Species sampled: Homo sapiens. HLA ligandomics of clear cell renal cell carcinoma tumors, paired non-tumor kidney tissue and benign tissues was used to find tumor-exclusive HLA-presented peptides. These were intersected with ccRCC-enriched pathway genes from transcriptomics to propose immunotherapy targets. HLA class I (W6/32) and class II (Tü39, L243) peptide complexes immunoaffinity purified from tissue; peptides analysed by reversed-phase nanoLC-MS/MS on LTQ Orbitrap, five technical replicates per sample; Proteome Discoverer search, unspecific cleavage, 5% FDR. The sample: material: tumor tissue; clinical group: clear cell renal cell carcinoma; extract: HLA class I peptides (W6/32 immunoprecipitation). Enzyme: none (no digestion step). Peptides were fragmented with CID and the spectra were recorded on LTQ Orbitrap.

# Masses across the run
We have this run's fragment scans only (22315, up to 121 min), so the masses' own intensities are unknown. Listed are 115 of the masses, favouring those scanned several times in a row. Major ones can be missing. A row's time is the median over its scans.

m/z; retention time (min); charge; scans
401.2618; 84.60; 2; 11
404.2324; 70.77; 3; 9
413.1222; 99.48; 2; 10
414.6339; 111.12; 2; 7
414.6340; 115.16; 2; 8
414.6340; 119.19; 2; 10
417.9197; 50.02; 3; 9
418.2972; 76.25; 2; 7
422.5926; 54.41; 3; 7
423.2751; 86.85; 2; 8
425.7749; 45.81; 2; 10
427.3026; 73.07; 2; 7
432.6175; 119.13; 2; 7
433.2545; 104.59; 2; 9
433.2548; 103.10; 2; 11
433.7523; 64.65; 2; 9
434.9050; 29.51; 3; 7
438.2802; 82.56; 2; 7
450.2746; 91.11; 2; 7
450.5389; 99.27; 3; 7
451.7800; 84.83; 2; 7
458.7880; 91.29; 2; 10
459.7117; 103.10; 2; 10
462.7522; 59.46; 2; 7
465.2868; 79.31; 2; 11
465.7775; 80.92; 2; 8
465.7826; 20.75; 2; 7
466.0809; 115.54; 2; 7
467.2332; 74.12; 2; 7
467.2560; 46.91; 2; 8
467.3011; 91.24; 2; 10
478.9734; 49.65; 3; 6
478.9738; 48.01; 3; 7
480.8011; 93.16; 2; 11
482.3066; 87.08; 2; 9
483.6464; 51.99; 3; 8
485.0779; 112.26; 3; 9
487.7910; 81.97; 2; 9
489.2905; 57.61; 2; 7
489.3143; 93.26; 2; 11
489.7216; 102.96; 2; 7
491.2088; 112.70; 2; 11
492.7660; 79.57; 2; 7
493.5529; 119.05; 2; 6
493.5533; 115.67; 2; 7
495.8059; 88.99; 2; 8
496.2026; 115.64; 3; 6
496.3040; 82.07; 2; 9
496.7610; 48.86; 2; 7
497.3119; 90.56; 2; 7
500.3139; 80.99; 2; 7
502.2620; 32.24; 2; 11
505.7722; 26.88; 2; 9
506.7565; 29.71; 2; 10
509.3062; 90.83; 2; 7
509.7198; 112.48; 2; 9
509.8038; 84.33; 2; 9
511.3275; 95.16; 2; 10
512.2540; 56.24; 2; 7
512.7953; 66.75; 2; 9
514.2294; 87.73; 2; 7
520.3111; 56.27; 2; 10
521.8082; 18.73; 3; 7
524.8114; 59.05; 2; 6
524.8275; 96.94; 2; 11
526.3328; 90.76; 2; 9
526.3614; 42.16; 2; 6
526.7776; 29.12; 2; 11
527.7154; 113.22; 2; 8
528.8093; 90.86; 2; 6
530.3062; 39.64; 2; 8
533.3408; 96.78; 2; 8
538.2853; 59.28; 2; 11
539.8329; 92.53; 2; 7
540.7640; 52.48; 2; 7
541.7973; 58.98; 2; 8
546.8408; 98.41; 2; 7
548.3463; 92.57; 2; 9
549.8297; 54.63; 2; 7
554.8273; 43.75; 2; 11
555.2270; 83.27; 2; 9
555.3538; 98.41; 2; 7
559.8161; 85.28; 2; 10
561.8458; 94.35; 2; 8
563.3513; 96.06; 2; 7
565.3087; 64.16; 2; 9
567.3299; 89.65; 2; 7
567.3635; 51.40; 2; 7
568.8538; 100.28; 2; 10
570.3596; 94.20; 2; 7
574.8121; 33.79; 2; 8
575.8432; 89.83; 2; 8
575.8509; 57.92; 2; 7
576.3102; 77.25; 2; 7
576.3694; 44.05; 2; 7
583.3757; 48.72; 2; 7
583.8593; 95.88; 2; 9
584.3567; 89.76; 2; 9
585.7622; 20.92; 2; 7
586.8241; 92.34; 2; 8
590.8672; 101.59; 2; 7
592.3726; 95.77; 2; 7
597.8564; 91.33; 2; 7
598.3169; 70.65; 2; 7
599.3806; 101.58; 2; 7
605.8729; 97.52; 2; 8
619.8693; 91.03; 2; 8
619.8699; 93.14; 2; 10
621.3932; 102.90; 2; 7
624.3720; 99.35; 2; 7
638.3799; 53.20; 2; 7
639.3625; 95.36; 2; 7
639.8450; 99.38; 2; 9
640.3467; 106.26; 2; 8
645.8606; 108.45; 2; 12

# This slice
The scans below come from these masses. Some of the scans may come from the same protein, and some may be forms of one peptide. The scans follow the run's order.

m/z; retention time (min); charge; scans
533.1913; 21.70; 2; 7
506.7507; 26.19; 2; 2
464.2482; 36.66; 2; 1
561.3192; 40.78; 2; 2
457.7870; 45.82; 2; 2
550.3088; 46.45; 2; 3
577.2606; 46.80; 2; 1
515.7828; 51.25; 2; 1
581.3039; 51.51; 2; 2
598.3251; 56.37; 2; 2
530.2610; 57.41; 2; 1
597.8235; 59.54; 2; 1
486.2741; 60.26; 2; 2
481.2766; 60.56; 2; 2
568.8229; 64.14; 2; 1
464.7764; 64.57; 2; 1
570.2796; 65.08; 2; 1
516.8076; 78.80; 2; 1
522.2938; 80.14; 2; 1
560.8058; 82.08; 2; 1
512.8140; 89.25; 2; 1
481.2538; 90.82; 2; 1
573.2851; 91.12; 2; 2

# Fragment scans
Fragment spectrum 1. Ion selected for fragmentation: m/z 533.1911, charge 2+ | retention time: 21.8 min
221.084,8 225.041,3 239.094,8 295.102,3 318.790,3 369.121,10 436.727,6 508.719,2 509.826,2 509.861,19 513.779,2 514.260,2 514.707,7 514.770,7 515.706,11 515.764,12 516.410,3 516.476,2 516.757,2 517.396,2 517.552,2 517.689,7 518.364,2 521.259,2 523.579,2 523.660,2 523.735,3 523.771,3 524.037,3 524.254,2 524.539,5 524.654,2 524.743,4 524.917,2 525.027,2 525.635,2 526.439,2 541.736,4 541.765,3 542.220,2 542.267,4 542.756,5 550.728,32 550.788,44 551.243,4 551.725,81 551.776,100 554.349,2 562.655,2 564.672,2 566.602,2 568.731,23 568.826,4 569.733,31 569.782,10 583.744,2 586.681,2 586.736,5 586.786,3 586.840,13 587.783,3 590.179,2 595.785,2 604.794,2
Marked peaks: none made
Top hit: none found

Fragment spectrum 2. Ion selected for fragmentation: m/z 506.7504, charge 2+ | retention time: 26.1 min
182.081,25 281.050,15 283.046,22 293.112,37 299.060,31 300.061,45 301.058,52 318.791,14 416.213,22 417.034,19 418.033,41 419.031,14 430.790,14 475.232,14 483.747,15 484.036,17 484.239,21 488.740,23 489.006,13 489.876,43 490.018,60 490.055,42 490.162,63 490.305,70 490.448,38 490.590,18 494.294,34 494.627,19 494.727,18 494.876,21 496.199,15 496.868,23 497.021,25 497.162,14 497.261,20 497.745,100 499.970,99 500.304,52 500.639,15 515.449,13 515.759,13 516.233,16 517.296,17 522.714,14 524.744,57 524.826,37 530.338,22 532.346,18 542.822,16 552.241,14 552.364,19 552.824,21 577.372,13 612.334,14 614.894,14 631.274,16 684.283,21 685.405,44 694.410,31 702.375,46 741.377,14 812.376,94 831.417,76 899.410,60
Marked peaks: 182.081 y1, 496.199 y4, 684.283 y6, 812.376 y7, 899.410 y8, 517.296 b5, 702.375 b7, 831.417 b8, 416.213 b8^2+, 293.112 y2-18, 497.745 precursor-18^2+
Top hit: ISKSTGQEY
Conf.: 99%
Lower-ranked matches: none
From: Serine/threonine-protein kinase 17B (STK17B, O94768)

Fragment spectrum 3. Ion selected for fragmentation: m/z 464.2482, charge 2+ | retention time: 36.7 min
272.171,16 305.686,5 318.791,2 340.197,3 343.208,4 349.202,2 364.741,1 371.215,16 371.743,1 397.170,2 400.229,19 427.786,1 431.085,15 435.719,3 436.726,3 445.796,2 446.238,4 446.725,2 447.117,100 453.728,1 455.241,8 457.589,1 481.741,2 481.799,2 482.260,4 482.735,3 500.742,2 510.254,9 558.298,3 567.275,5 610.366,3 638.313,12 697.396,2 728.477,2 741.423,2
Marked peaks: 272.171 y2, 343.208 y3, 400.229 y4, 741.423 y7, 371.215 y7^2+, 397.170 b4-18, 510.254 b5-18, 567.275 b6-18, 638.313 b7-18, 455.241 precursor-18^2+
Top hit: DALDLGAPR
Conf.: 99%
Lower-ranked matches: none
From: Cadherin EGF LAG seven-pass G-type receptor 3 (CELSR3, Q9NYQ7)

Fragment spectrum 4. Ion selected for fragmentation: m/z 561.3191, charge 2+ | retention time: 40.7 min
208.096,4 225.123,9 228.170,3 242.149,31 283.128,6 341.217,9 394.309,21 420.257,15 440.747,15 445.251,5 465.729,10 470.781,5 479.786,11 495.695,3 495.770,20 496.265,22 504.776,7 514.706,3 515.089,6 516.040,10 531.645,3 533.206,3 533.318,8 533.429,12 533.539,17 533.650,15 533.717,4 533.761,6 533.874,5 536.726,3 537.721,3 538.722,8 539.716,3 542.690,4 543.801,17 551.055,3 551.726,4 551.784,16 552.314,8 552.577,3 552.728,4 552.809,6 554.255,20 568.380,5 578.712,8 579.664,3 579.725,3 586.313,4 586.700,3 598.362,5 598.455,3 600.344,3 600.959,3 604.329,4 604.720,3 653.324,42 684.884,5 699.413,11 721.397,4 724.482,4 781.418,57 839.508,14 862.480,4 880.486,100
Marked peaks: 283.128 y2, 554.255 y4, 653.324 y5, 781.418 y6, 880.486 y7, 440.747 y7^2+, 504.776 y8^2+, 242.149 b2, 341.217 b3, 568.380 b5, 724.482 b6, 839.508 b7, 420.257 b7^2+, 470.781 b8^2+, 862.480 y7-18, 495.770 y8-18^2+, 496.265 y8-17^2+, 225.123 b2-17, 552.314 precursor-18^2+, 552.809 precursor-17^2+, 228.170 VK internal
Top hit: IQVKVRDTY
Conf.: 99%
Lower-ranked matches: none
From: Transcription elongation factor SPT5 (SUPT5H, O00267)

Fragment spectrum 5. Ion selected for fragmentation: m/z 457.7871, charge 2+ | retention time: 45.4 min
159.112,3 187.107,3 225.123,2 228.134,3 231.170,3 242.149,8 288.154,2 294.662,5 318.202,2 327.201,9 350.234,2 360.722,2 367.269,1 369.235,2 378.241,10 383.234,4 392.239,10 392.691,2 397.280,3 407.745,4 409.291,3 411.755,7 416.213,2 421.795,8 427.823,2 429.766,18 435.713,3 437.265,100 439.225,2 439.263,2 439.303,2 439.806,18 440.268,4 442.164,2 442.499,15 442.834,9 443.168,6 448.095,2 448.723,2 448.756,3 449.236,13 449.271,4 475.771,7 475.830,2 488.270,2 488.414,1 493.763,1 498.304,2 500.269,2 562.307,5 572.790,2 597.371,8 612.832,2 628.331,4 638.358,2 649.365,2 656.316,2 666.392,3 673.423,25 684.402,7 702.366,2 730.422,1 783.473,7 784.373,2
Marked peaks: 231.170 y2, 318.202 y3, 673.423 y6, 242.149 b2, 498.304 b4, 597.371 b5, 684.402 b6, 783.473 b7, 392.239 b7^2+, 225.123 b2-17, 666.392 b6-18, 383.234 b7-18^2+, 449.271 precursor-17^2+
Top hit: LQKQVSVL
Conf.: 99%
Lower-ranked matches: none
From: Protein bicaudal D homolog 2 (BICD2, Q8TD16)

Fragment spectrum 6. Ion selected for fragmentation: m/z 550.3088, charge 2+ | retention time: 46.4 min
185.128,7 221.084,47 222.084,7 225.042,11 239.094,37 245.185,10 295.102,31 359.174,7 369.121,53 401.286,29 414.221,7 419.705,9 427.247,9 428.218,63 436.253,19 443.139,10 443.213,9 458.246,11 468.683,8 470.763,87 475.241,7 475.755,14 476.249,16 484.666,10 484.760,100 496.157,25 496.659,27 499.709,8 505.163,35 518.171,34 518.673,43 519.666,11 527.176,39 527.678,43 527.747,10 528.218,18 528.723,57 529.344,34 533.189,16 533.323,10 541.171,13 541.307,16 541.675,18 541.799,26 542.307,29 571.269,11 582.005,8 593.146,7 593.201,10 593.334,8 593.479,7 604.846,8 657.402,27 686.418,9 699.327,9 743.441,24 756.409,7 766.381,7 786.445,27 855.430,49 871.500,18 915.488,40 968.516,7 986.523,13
Marked peaks: 245.185 y2, 401.286 y3, 529.344 y4, 657.402 y5, 786.445 y6, 915.488 y7, 458.246 y7^2+, 986.523 y8, 185.128 b2, 443.213 b4, 571.269 b5, 699.327 b6, 855.430 b7, 428.218 b7^2+, 968.516 b8, 484.760 b8^2+, 419.705 b7-17^2+, 475.755 b8-18^2+, 476.249 b8-17^2+, 541.307 precursor-18^2+, 541.799 precursor-17^2+
Top hit: IAEEQQRIL
Conf.: 99%
Lower-ranked matches: none
From: Dihydropyrimidinase-related protein 2 (DPYSL2, Q16555)

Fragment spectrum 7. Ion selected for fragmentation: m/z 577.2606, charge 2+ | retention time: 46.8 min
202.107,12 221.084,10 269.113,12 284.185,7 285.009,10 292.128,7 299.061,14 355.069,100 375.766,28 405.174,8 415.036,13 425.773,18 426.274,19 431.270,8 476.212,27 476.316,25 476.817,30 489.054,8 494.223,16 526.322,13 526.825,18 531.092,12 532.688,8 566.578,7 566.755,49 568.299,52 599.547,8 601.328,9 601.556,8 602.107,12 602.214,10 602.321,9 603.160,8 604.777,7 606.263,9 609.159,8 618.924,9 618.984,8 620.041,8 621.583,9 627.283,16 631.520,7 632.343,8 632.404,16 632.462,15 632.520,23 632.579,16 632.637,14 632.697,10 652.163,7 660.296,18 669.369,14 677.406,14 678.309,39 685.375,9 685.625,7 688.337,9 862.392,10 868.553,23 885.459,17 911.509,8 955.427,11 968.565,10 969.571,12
Marked peaks: 269.113 y2, 494.223 y4, 678.309 y6, 862.392 y8, 292.128 b2, 476.212 b4, 660.296 b6
Top hit: YQPSPSPQSY
Conf.: 90%
Lower-ranked matches: none
From: Transcription elongation factor SPT5 (SUPT5H, O00267)

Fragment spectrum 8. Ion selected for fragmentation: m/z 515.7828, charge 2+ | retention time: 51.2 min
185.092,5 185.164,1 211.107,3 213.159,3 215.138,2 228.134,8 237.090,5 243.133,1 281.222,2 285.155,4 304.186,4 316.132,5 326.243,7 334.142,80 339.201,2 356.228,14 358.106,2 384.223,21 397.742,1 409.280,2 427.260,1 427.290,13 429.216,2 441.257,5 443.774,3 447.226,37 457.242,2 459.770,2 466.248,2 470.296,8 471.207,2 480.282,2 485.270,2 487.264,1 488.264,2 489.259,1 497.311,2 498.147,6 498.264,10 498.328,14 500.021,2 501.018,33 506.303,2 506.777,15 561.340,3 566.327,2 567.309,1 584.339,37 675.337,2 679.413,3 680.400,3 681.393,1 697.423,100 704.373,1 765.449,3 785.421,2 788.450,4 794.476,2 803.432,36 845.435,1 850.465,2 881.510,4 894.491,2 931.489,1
Marked peaks: 237.090 y2, 334.142 y3, 447.226 y4, 675.337 y6, 803.432 y7, 931.489 y8, 466.248 y8^2+, 228.134 b2, 356.228 b3, 485.270 b4, 584.339 b5, 697.423 b6, 794.476 b7, 397.742 b7^2+, 881.510 b8, 441.257 b8^2+, 316.132 y3-18, 429.216 y4-18, 785.421 y7-18, 457.242 y8-18^2+, 211.107 b2-17, 339.201 b3-17, 566.327 b5-18, 567.309 b5-17, 679.413 b6-18, 680.400 b6-17, 506.777 precursor-18^2+, 185.092 PS internal, 185.164 VL-28 internal, 213.159 VL internal, 470.296 KEVL internal
Top hit: VQKEVLPSM
Conf.: 99%
Lower-ranked matches: none
From: G1/S-specific cyclin-D1 (CCND1, P24385)

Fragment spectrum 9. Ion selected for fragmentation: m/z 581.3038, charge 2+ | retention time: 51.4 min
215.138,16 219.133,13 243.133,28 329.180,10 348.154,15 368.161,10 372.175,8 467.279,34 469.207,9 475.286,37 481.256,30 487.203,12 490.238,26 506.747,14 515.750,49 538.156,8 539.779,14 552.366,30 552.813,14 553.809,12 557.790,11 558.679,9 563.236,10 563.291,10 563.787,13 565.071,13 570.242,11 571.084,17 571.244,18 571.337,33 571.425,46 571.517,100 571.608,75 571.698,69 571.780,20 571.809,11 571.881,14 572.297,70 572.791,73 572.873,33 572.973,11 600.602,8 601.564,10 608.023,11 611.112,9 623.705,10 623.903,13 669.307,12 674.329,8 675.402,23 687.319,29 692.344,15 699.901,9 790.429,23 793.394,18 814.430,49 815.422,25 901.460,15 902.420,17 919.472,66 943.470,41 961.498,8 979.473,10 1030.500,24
Marked peaks: 219.133 y2, 475.286 y4, 675.402 y6, 790.429 y7, 919.472 y8, 243.133 b2, 372.175 b3, 487.203 b4, 687.319 b6, 943.470 b8, 1030.500 b9, 515.750 b9^2+, 329.180 y3-18, 901.460 y8-18, 669.307 b6-18, 506.747 b9-18^2+, 215.138 a2, 572.297 precursor-18^2+, 572.791 precursor-17^2+
Top hit: LEEDSLKQSL
Conf.: 99%
Lower-ranked matches: none
From: Protein prune homolog 2 (PRUNE2, Q8WUY3)

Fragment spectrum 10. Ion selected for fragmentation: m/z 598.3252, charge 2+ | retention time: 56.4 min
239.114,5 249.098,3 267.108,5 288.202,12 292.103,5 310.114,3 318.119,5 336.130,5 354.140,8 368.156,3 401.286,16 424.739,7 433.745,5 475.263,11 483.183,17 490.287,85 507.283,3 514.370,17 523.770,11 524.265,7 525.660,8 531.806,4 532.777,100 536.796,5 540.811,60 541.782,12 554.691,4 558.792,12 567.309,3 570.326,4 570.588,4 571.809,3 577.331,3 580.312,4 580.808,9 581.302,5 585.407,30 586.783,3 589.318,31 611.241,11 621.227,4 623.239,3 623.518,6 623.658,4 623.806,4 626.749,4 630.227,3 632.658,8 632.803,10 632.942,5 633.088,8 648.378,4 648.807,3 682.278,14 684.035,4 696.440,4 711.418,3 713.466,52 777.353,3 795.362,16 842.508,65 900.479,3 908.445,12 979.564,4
Marked peaks: 288.202 y2, 401.286 y3, 514.370 y4, 585.407 y5, 713.466 y6, 842.508 y7, 979.564 y8, 490.287 y8^2+, 540.811 y9^2+, 354.140 b3, 483.183 b4, 611.241 b5, 682.278 b6, 795.362 b7, 908.445 b8, 532.777 b9^2+, 696.440 y6-17, 531.806 y9-18^2+, 336.130 b3-18, 777.353 b7-18, 523.770 b9-18^2+, 524.265 b9-17^2+, 589.318 precursor-18^2+, 239.114 TH internal, 249.098 HE-18 internal, 267.108 HE internal, 368.156 THE internal
Top hit: DTHEQAILRL
Conf.: 99%
Lower-ranked matches: none
From: Dolichyl-diphosphooligosaccharide--protein glycosyltransferase subunit 2 (RPN2, P04844)

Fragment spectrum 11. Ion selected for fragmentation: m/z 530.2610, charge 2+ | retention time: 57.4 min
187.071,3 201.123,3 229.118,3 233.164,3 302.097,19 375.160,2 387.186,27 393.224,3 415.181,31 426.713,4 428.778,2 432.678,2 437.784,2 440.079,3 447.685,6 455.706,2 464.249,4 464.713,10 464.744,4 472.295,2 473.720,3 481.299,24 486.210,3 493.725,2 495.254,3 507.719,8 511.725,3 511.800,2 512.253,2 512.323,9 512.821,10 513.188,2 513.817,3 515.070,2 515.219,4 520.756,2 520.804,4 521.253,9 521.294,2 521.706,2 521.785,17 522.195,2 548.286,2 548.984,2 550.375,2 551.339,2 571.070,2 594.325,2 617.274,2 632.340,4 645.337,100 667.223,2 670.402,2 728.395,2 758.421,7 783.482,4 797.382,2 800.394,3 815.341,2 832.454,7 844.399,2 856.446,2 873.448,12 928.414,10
Marked peaks: 548.286 y4, 645.337 y5, 758.421 y6, 873.448 y7, 187.071 b2, 302.097 b3, 415.181 b4, 797.382 b7, 928.414 b8, 464.713 b8^2+, 455.706 b8-18^2+, 387.186 a4, 521.253 precursor-18^2+, 201.123 DI-28 internal, 229.118 DI internal
Top hit: GEDIPREML
Conf.: 99%
Lower-ranked matches: none
From: IQ motif and SEC7 domain-containing protein 1 (IQSEC1, Q6DN90)

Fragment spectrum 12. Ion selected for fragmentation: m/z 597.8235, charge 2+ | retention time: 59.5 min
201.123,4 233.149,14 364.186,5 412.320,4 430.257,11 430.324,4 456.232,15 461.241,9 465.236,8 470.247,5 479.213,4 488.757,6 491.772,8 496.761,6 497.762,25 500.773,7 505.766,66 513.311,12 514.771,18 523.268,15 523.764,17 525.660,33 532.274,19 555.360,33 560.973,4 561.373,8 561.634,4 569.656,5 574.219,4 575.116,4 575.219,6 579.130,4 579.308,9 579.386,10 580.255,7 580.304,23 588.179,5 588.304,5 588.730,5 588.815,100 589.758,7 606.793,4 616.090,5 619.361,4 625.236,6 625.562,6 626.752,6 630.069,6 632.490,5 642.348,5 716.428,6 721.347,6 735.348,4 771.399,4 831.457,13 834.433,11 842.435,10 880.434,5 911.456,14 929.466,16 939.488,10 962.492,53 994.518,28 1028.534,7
Marked peaks: 233.149 y2, 716.428 y6, 831.457 y7, 994.518 y8, 497.762 y8^2+, 201.123 b2, 364.186 b3, 479.213 b4, 721.347 b6, 834.433 b7, 962.492 b8, 532.274 b9^2+, 488.757 y8-18^2+, 523.268 b9-18^2+, 523.764 b9-17^2+, 588.815 precursor-18^2+
Top hit: SLYDNKLQTI
Conf.: 99%
Lower-ranked matches: none
From: Slit homolog 2 protein (SLIT2, O94813) (or a close relative)

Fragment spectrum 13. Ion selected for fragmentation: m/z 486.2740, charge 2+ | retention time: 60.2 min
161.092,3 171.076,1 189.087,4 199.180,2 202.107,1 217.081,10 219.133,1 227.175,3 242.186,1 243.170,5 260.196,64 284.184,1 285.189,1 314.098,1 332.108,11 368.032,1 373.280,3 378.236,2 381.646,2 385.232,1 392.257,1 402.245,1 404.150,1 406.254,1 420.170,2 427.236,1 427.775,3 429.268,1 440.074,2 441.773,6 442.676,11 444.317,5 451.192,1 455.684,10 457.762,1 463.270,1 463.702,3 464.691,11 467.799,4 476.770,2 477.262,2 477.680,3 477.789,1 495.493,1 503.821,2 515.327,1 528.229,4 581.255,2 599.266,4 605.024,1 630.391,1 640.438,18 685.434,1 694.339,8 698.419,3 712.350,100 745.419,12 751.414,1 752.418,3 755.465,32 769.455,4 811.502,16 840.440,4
Marked peaks: 260.196 y2, 373.280 y3, 444.317 y4, 640.438 y6, 755.465 y7, 378.236 y7^2+, 217.081 b2, 332.108 b3, 528.229 b5, 599.266 b6, 712.350 b7, 840.440 b8, 242.186 y2-18, 243.170 y2-17, 314.098 b3-18, 581.255 b6-18, 694.339 b7-18, 189.087 a2
Top hit: SEDPVAIKI
Conf.: 99%
Lower-ranked matches: none
From: Ubiquitin carboxyl-terminal hydrolase 10 (USP10, Q14694)

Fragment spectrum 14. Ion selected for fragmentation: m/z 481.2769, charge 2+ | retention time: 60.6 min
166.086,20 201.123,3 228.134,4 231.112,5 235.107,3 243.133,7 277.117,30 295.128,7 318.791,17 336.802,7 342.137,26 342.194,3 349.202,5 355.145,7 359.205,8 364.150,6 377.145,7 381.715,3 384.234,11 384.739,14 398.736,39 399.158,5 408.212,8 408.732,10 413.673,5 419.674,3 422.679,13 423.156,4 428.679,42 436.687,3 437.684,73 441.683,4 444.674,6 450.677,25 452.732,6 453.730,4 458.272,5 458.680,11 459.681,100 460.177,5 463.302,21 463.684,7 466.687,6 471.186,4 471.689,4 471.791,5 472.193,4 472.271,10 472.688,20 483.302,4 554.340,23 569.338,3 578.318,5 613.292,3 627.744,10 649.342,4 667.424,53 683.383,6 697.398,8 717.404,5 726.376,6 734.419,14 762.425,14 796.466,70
Marked peaks: 166.086 y1, 295.128 y2, 408.212 y3, 578.318 y5, 734.419 y6, 228.134 b2, 384.234 b3, 483.302 b4, 554.340 b5, 667.424 b6, 796.466 b7, 398.736 b7^2+, 277.117 y2-18, 472.271 precursor-18^2+
Top hit: VQRVALEF
Conf.: 99%
Lower-ranked matches: none
From: KICSTOR complex protein ITFG2 (ITFG2, Q969R8)

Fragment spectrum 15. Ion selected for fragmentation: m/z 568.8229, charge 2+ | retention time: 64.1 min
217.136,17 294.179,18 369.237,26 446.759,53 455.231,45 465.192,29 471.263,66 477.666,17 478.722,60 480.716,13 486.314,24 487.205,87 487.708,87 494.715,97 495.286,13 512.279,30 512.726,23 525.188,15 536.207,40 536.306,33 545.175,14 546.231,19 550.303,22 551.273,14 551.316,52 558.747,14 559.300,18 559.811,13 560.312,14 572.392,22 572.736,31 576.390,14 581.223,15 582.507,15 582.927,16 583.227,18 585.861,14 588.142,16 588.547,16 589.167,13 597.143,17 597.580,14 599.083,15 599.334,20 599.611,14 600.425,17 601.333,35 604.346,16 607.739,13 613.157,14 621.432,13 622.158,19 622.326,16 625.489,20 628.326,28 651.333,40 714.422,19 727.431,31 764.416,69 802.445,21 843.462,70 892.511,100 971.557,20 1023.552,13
Marked peaks: 294.179 y2, 536.306 y4, 651.333 y5, 764.416 y6, 892.511 y7, 446.759 y7^2+, 1023.552 y8, 512.279 y8^2+, 486.314 b4, 601.333 b5, 714.422 b6, 843.462 b7, 971.557 b8, 217.136 a2, 559.811 precursor-18^2+, 560.312 precursor-17^2+
Top hit: IMKIDIEKF
Conf.: 99%
Lower-ranked matches: none
From: Transcription elongation factor SPT6 (SUPT6H, Q7KZ85)

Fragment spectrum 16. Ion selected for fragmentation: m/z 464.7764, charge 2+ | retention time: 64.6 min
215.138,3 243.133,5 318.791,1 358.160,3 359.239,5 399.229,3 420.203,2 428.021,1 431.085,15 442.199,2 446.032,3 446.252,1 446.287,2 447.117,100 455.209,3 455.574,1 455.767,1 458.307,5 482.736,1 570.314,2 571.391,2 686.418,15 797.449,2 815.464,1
Marked peaks: 359.239 y3, 458.307 y4, 571.391 y5, 686.418 y6, 815.464 y7, 243.133 b2, 358.160 b3, 570.314 b5, 797.449 b7, 399.229 b7^2+, 215.138 a2, 455.767 precursor-18^2+
Top hit: IEDLVARL
Conf.: 99%
Lower-ranked matches: none
From: Dolichyl-diphosphooligosaccharide--protein glycosyltransferase subunit 2 (RPN2, P04844)

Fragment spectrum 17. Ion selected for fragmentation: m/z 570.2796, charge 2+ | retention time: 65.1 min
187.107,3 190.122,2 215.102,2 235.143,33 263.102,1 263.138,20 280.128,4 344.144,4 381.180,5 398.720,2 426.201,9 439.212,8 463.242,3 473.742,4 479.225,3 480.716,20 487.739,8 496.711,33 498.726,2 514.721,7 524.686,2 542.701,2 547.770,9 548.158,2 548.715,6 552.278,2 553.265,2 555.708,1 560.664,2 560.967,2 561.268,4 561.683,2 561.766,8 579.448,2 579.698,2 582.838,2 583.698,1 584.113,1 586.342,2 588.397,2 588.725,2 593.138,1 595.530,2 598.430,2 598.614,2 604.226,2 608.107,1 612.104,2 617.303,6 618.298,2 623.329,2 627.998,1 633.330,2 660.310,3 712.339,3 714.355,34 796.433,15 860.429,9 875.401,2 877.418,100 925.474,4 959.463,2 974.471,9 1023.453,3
Marked peaks: 280.128 y2, 617.303 y5, 714.355 y6, 877.418 y7, 439.212 y7^2+, 263.138 b2, 426.201 b3, 660.310 b5, 860.429 b7, 974.471 b8, 487.739 b8^2+, 263.102 y2-17, 959.463 y8-17, 479.225 b8-17^2+, 235.143 a2, 561.268 precursor-18^2+, 561.766 precursor-17^2+
Top hit: YVYPHSLNF
Conf.: 99%
Lower-ranked matches: none
From: Dedicator of cytokinesis protein 6 (DOCK6, Q96HP0)

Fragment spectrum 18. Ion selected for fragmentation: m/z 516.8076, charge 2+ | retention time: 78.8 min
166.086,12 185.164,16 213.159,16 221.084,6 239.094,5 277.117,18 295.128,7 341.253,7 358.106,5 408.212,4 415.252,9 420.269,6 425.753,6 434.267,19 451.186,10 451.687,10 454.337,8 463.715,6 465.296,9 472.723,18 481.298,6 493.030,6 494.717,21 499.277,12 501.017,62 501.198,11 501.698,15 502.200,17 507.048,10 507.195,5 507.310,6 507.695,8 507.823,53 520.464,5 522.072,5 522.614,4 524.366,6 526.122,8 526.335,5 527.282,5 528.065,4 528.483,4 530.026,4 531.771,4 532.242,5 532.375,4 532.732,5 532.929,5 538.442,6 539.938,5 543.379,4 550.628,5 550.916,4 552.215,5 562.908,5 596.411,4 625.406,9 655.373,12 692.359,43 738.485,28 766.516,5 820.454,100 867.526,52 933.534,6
Marked peaks: 166.086 y1, 295.128 y2, 408.212 y3, 692.359 y6, 820.454 y7, 933.534 y8, 213.159 b2, 341.253 b3, 454.337 b4, 625.406 b6, 738.485 b7, 867.526 b8, 434.267 b8^2+, 277.117 y2-18, 425.753 b8-17^2+, 185.164 a2
Top hit: VLKLGNIEF
Conf.: 99%
Lower-ranked matches: none
From: Unconventional myosin-Ib (MYO1B, O43795)

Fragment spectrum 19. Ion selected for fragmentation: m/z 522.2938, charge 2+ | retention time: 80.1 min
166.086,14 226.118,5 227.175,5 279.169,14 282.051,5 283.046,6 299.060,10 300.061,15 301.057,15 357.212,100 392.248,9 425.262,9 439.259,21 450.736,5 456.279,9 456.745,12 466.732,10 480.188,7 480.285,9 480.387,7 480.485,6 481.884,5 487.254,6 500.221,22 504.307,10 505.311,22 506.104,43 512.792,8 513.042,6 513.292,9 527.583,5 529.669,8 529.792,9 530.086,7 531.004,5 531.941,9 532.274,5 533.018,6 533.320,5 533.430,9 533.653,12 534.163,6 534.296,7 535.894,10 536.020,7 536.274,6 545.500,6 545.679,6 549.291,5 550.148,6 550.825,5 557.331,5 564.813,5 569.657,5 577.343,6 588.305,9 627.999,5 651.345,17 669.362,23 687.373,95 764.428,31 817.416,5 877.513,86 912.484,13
Marked peaks: 357.212 y3, 456.279 y4, 557.331 y5, 817.416 y7, 227.175 b2, 487.254 b4, 588.305 b5, 687.373 b6, 912.484 b8, 439.259 y4-17, 669.362 b6-18, 513.292 precursor-18^2+
Top hit: IIMETVPQL
Conf.: 99%
Lower-ranked matches: none
From: Dedicator of cytokinesis protein 7 (DOCK7, Q96N67)

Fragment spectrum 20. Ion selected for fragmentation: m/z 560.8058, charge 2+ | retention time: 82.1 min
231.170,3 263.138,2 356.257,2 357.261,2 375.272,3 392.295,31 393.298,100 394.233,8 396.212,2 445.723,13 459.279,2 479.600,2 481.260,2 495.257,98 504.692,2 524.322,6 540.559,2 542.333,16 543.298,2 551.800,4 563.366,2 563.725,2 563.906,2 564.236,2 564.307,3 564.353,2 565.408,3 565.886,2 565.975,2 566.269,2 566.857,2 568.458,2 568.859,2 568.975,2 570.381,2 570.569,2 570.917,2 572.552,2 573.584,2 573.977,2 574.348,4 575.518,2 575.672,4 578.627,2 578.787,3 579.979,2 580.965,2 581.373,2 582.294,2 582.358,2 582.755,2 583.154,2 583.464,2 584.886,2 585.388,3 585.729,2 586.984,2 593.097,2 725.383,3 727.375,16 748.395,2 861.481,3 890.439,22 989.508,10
Marked peaks: 231.170 y2, 394.233 y3, 727.375 b6, 890.439 b7, 445.723 b7^2+, 989.508 b8, 495.257 b8^2+, 551.800 precursor-18^2+, 263.138 YV internal
Top hit: HEALLYYVL
Conf.: 80%
Lower-ranked matches: none
From: Protein sel-1 homolog 3 (SEL1L3, Q68CR1), if the peptide is right

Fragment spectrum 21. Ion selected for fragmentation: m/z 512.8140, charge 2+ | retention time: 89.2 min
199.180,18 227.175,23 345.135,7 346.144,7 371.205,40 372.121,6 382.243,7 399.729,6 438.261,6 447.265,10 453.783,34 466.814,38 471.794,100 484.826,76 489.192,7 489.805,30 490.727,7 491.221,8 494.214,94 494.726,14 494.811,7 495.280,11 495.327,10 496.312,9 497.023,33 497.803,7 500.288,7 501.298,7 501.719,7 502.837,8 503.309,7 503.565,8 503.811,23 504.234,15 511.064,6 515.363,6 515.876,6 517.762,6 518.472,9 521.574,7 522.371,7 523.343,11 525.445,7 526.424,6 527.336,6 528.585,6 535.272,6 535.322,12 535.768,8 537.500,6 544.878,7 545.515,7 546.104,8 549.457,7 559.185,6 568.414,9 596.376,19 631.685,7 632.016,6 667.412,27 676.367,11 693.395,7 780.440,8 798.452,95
Marked peaks: 382.243 y3, 495.327 y4, 596.376 y5, 667.412 y6, 798.452 y7, 399.729 y7^2+, 227.175 b2, 447.265 b8^2+, 780.440 y7-18, 438.261 b8-18^2+, 199.180 a2, 503.811 precursor-18^2+
Top hit: LLMATILHL
Conf.: 99%
Lower-ranked matches: none
From: Coatomer subunit beta (COPB1, P53618)

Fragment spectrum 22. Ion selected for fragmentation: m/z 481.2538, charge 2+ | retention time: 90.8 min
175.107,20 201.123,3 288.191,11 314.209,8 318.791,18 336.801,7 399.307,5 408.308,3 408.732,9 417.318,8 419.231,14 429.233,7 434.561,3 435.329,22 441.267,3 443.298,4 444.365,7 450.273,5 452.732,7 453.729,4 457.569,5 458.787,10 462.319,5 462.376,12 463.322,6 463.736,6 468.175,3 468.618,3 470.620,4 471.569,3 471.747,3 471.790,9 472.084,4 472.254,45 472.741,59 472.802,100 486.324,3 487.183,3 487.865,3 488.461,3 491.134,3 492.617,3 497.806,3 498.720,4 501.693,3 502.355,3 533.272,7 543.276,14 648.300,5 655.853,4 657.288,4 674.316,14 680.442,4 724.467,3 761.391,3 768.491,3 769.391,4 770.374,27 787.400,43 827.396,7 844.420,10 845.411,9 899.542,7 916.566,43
Marked peaks: 175.107 y2, 288.191 y3, 419.231 y4, 533.272 y5, 648.300 y6, 761.391 y7, 201.123 b2, 314.209 b3, 429.233 b4, 543.276 b5, 674.316 b6, 787.400 b7, 844.420 b8, 657.288 b6-17, 769.391 b7-18, 770.374 b7-17, 827.396 b8-17, 472.741 precursor-17^2+
Top hit: SLLDNMIGV
Conf.: 99%
Lower-ranked matches: none
From: Unconventional myosin-Ib (MYO1B, O43795)

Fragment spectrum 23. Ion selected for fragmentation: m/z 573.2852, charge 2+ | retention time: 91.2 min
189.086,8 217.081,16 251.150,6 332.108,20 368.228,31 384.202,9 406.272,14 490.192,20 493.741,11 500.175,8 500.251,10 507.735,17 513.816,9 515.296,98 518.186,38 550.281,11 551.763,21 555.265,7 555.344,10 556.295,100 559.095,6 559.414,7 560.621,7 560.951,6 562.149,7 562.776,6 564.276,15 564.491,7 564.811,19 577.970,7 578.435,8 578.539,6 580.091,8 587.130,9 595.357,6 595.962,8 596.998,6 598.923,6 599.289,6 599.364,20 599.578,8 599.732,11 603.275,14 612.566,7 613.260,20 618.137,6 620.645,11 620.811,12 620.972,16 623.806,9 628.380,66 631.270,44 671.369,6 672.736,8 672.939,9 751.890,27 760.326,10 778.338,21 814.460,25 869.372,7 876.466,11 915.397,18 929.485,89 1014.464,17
Marked peaks: 368.228 y3, 515.296 y4, 628.380 y5, 814.460 y6, 929.485 y7, 217.081 b2, 332.108 b3, 518.186 b4, 631.270 b5, 778.338 b6, 915.397 b7, 1014.464 b8, 507.735 b8^2+, 500.175 b4-18, 613.260 b5-18, 760.326 b6-18, 189.086 a2, 490.192 a4, 603.275 a5, 564.276 precursor-18^2+, 384.202 FHV internal
Top hit: SEDWIFHVL
Conf.: 99%
Lower-ranked matches: none
From: Epithelial sodium channel subunit beta (SCNN1B, P51168)

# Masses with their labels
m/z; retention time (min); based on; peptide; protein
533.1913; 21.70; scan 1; no label; -
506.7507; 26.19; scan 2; ISKSTGQEY; STK17B
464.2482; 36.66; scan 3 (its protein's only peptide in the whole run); DALDLGAPR; CELSR3 (rests on one peptide)
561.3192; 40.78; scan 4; IQVKVRDTY; SUPT5H
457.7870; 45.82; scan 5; LQKQVSVL; BICD2
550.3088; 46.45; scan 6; IAEEQQRIL; DPYSL2
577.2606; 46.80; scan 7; YQPSPSPQSY; SUPT5H
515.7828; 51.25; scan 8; VQKEVLPSM; CCND1
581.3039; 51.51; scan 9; LEEDSLKQSL; PRUNE2
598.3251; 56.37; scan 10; DTHEQAILRL; RPN2
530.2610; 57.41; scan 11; GEDIPREML; IQSEC1
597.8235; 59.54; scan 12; SLYDNKLQTI; SLIT2 (or a close relative)
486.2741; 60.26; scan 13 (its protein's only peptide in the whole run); SEDPVAIKI; USP10 (rests on one peptide)
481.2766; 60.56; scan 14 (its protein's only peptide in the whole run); VQRVALEF; ITFG2 (rests on one peptide)
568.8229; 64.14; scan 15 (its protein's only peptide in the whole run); IMKIDIEKF; SUPT6H (rests on one peptide)
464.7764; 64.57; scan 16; IEDLVARL; RPN2
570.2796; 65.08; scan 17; YVYPHSLNF; DOCK6
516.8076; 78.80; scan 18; VLKLGNIEF; MYO1B
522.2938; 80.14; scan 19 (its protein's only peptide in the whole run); IIMETVPQL; DOCK7 (rests on one peptide)
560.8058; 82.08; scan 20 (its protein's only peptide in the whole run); HEALLYYVL (uncertain); SEL1L3, if the peptide is right (rests on one peptide)
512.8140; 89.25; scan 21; LLMATILHL; COPB1
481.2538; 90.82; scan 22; SLLDNMIGV; MYO1B
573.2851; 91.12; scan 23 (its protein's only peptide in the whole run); SEDWIFHVL; SCNN1B (rests on one peptide)

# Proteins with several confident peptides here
- Scans 4 and 7: 2 peptides of Transcription elongation factor SPT5 (SUPT5H, O00267). These scans cover residues 902-911 and 984-992 of its 1087 residues.
- Scans 10 and 16: 2 peptides of Dolichyl-diphosphooligosaccharide--protein glycosyltransferase subunit 2 (RPN2, P04844). These scans cover residues 184-191 and 281-290 of its 631 residues.
- Scans 18 and 22: 2 peptides of Unconventional myosin-Ib (MYO1B, O43795). These scans cover residues 9-17 and 278-286 of its 1136 residues.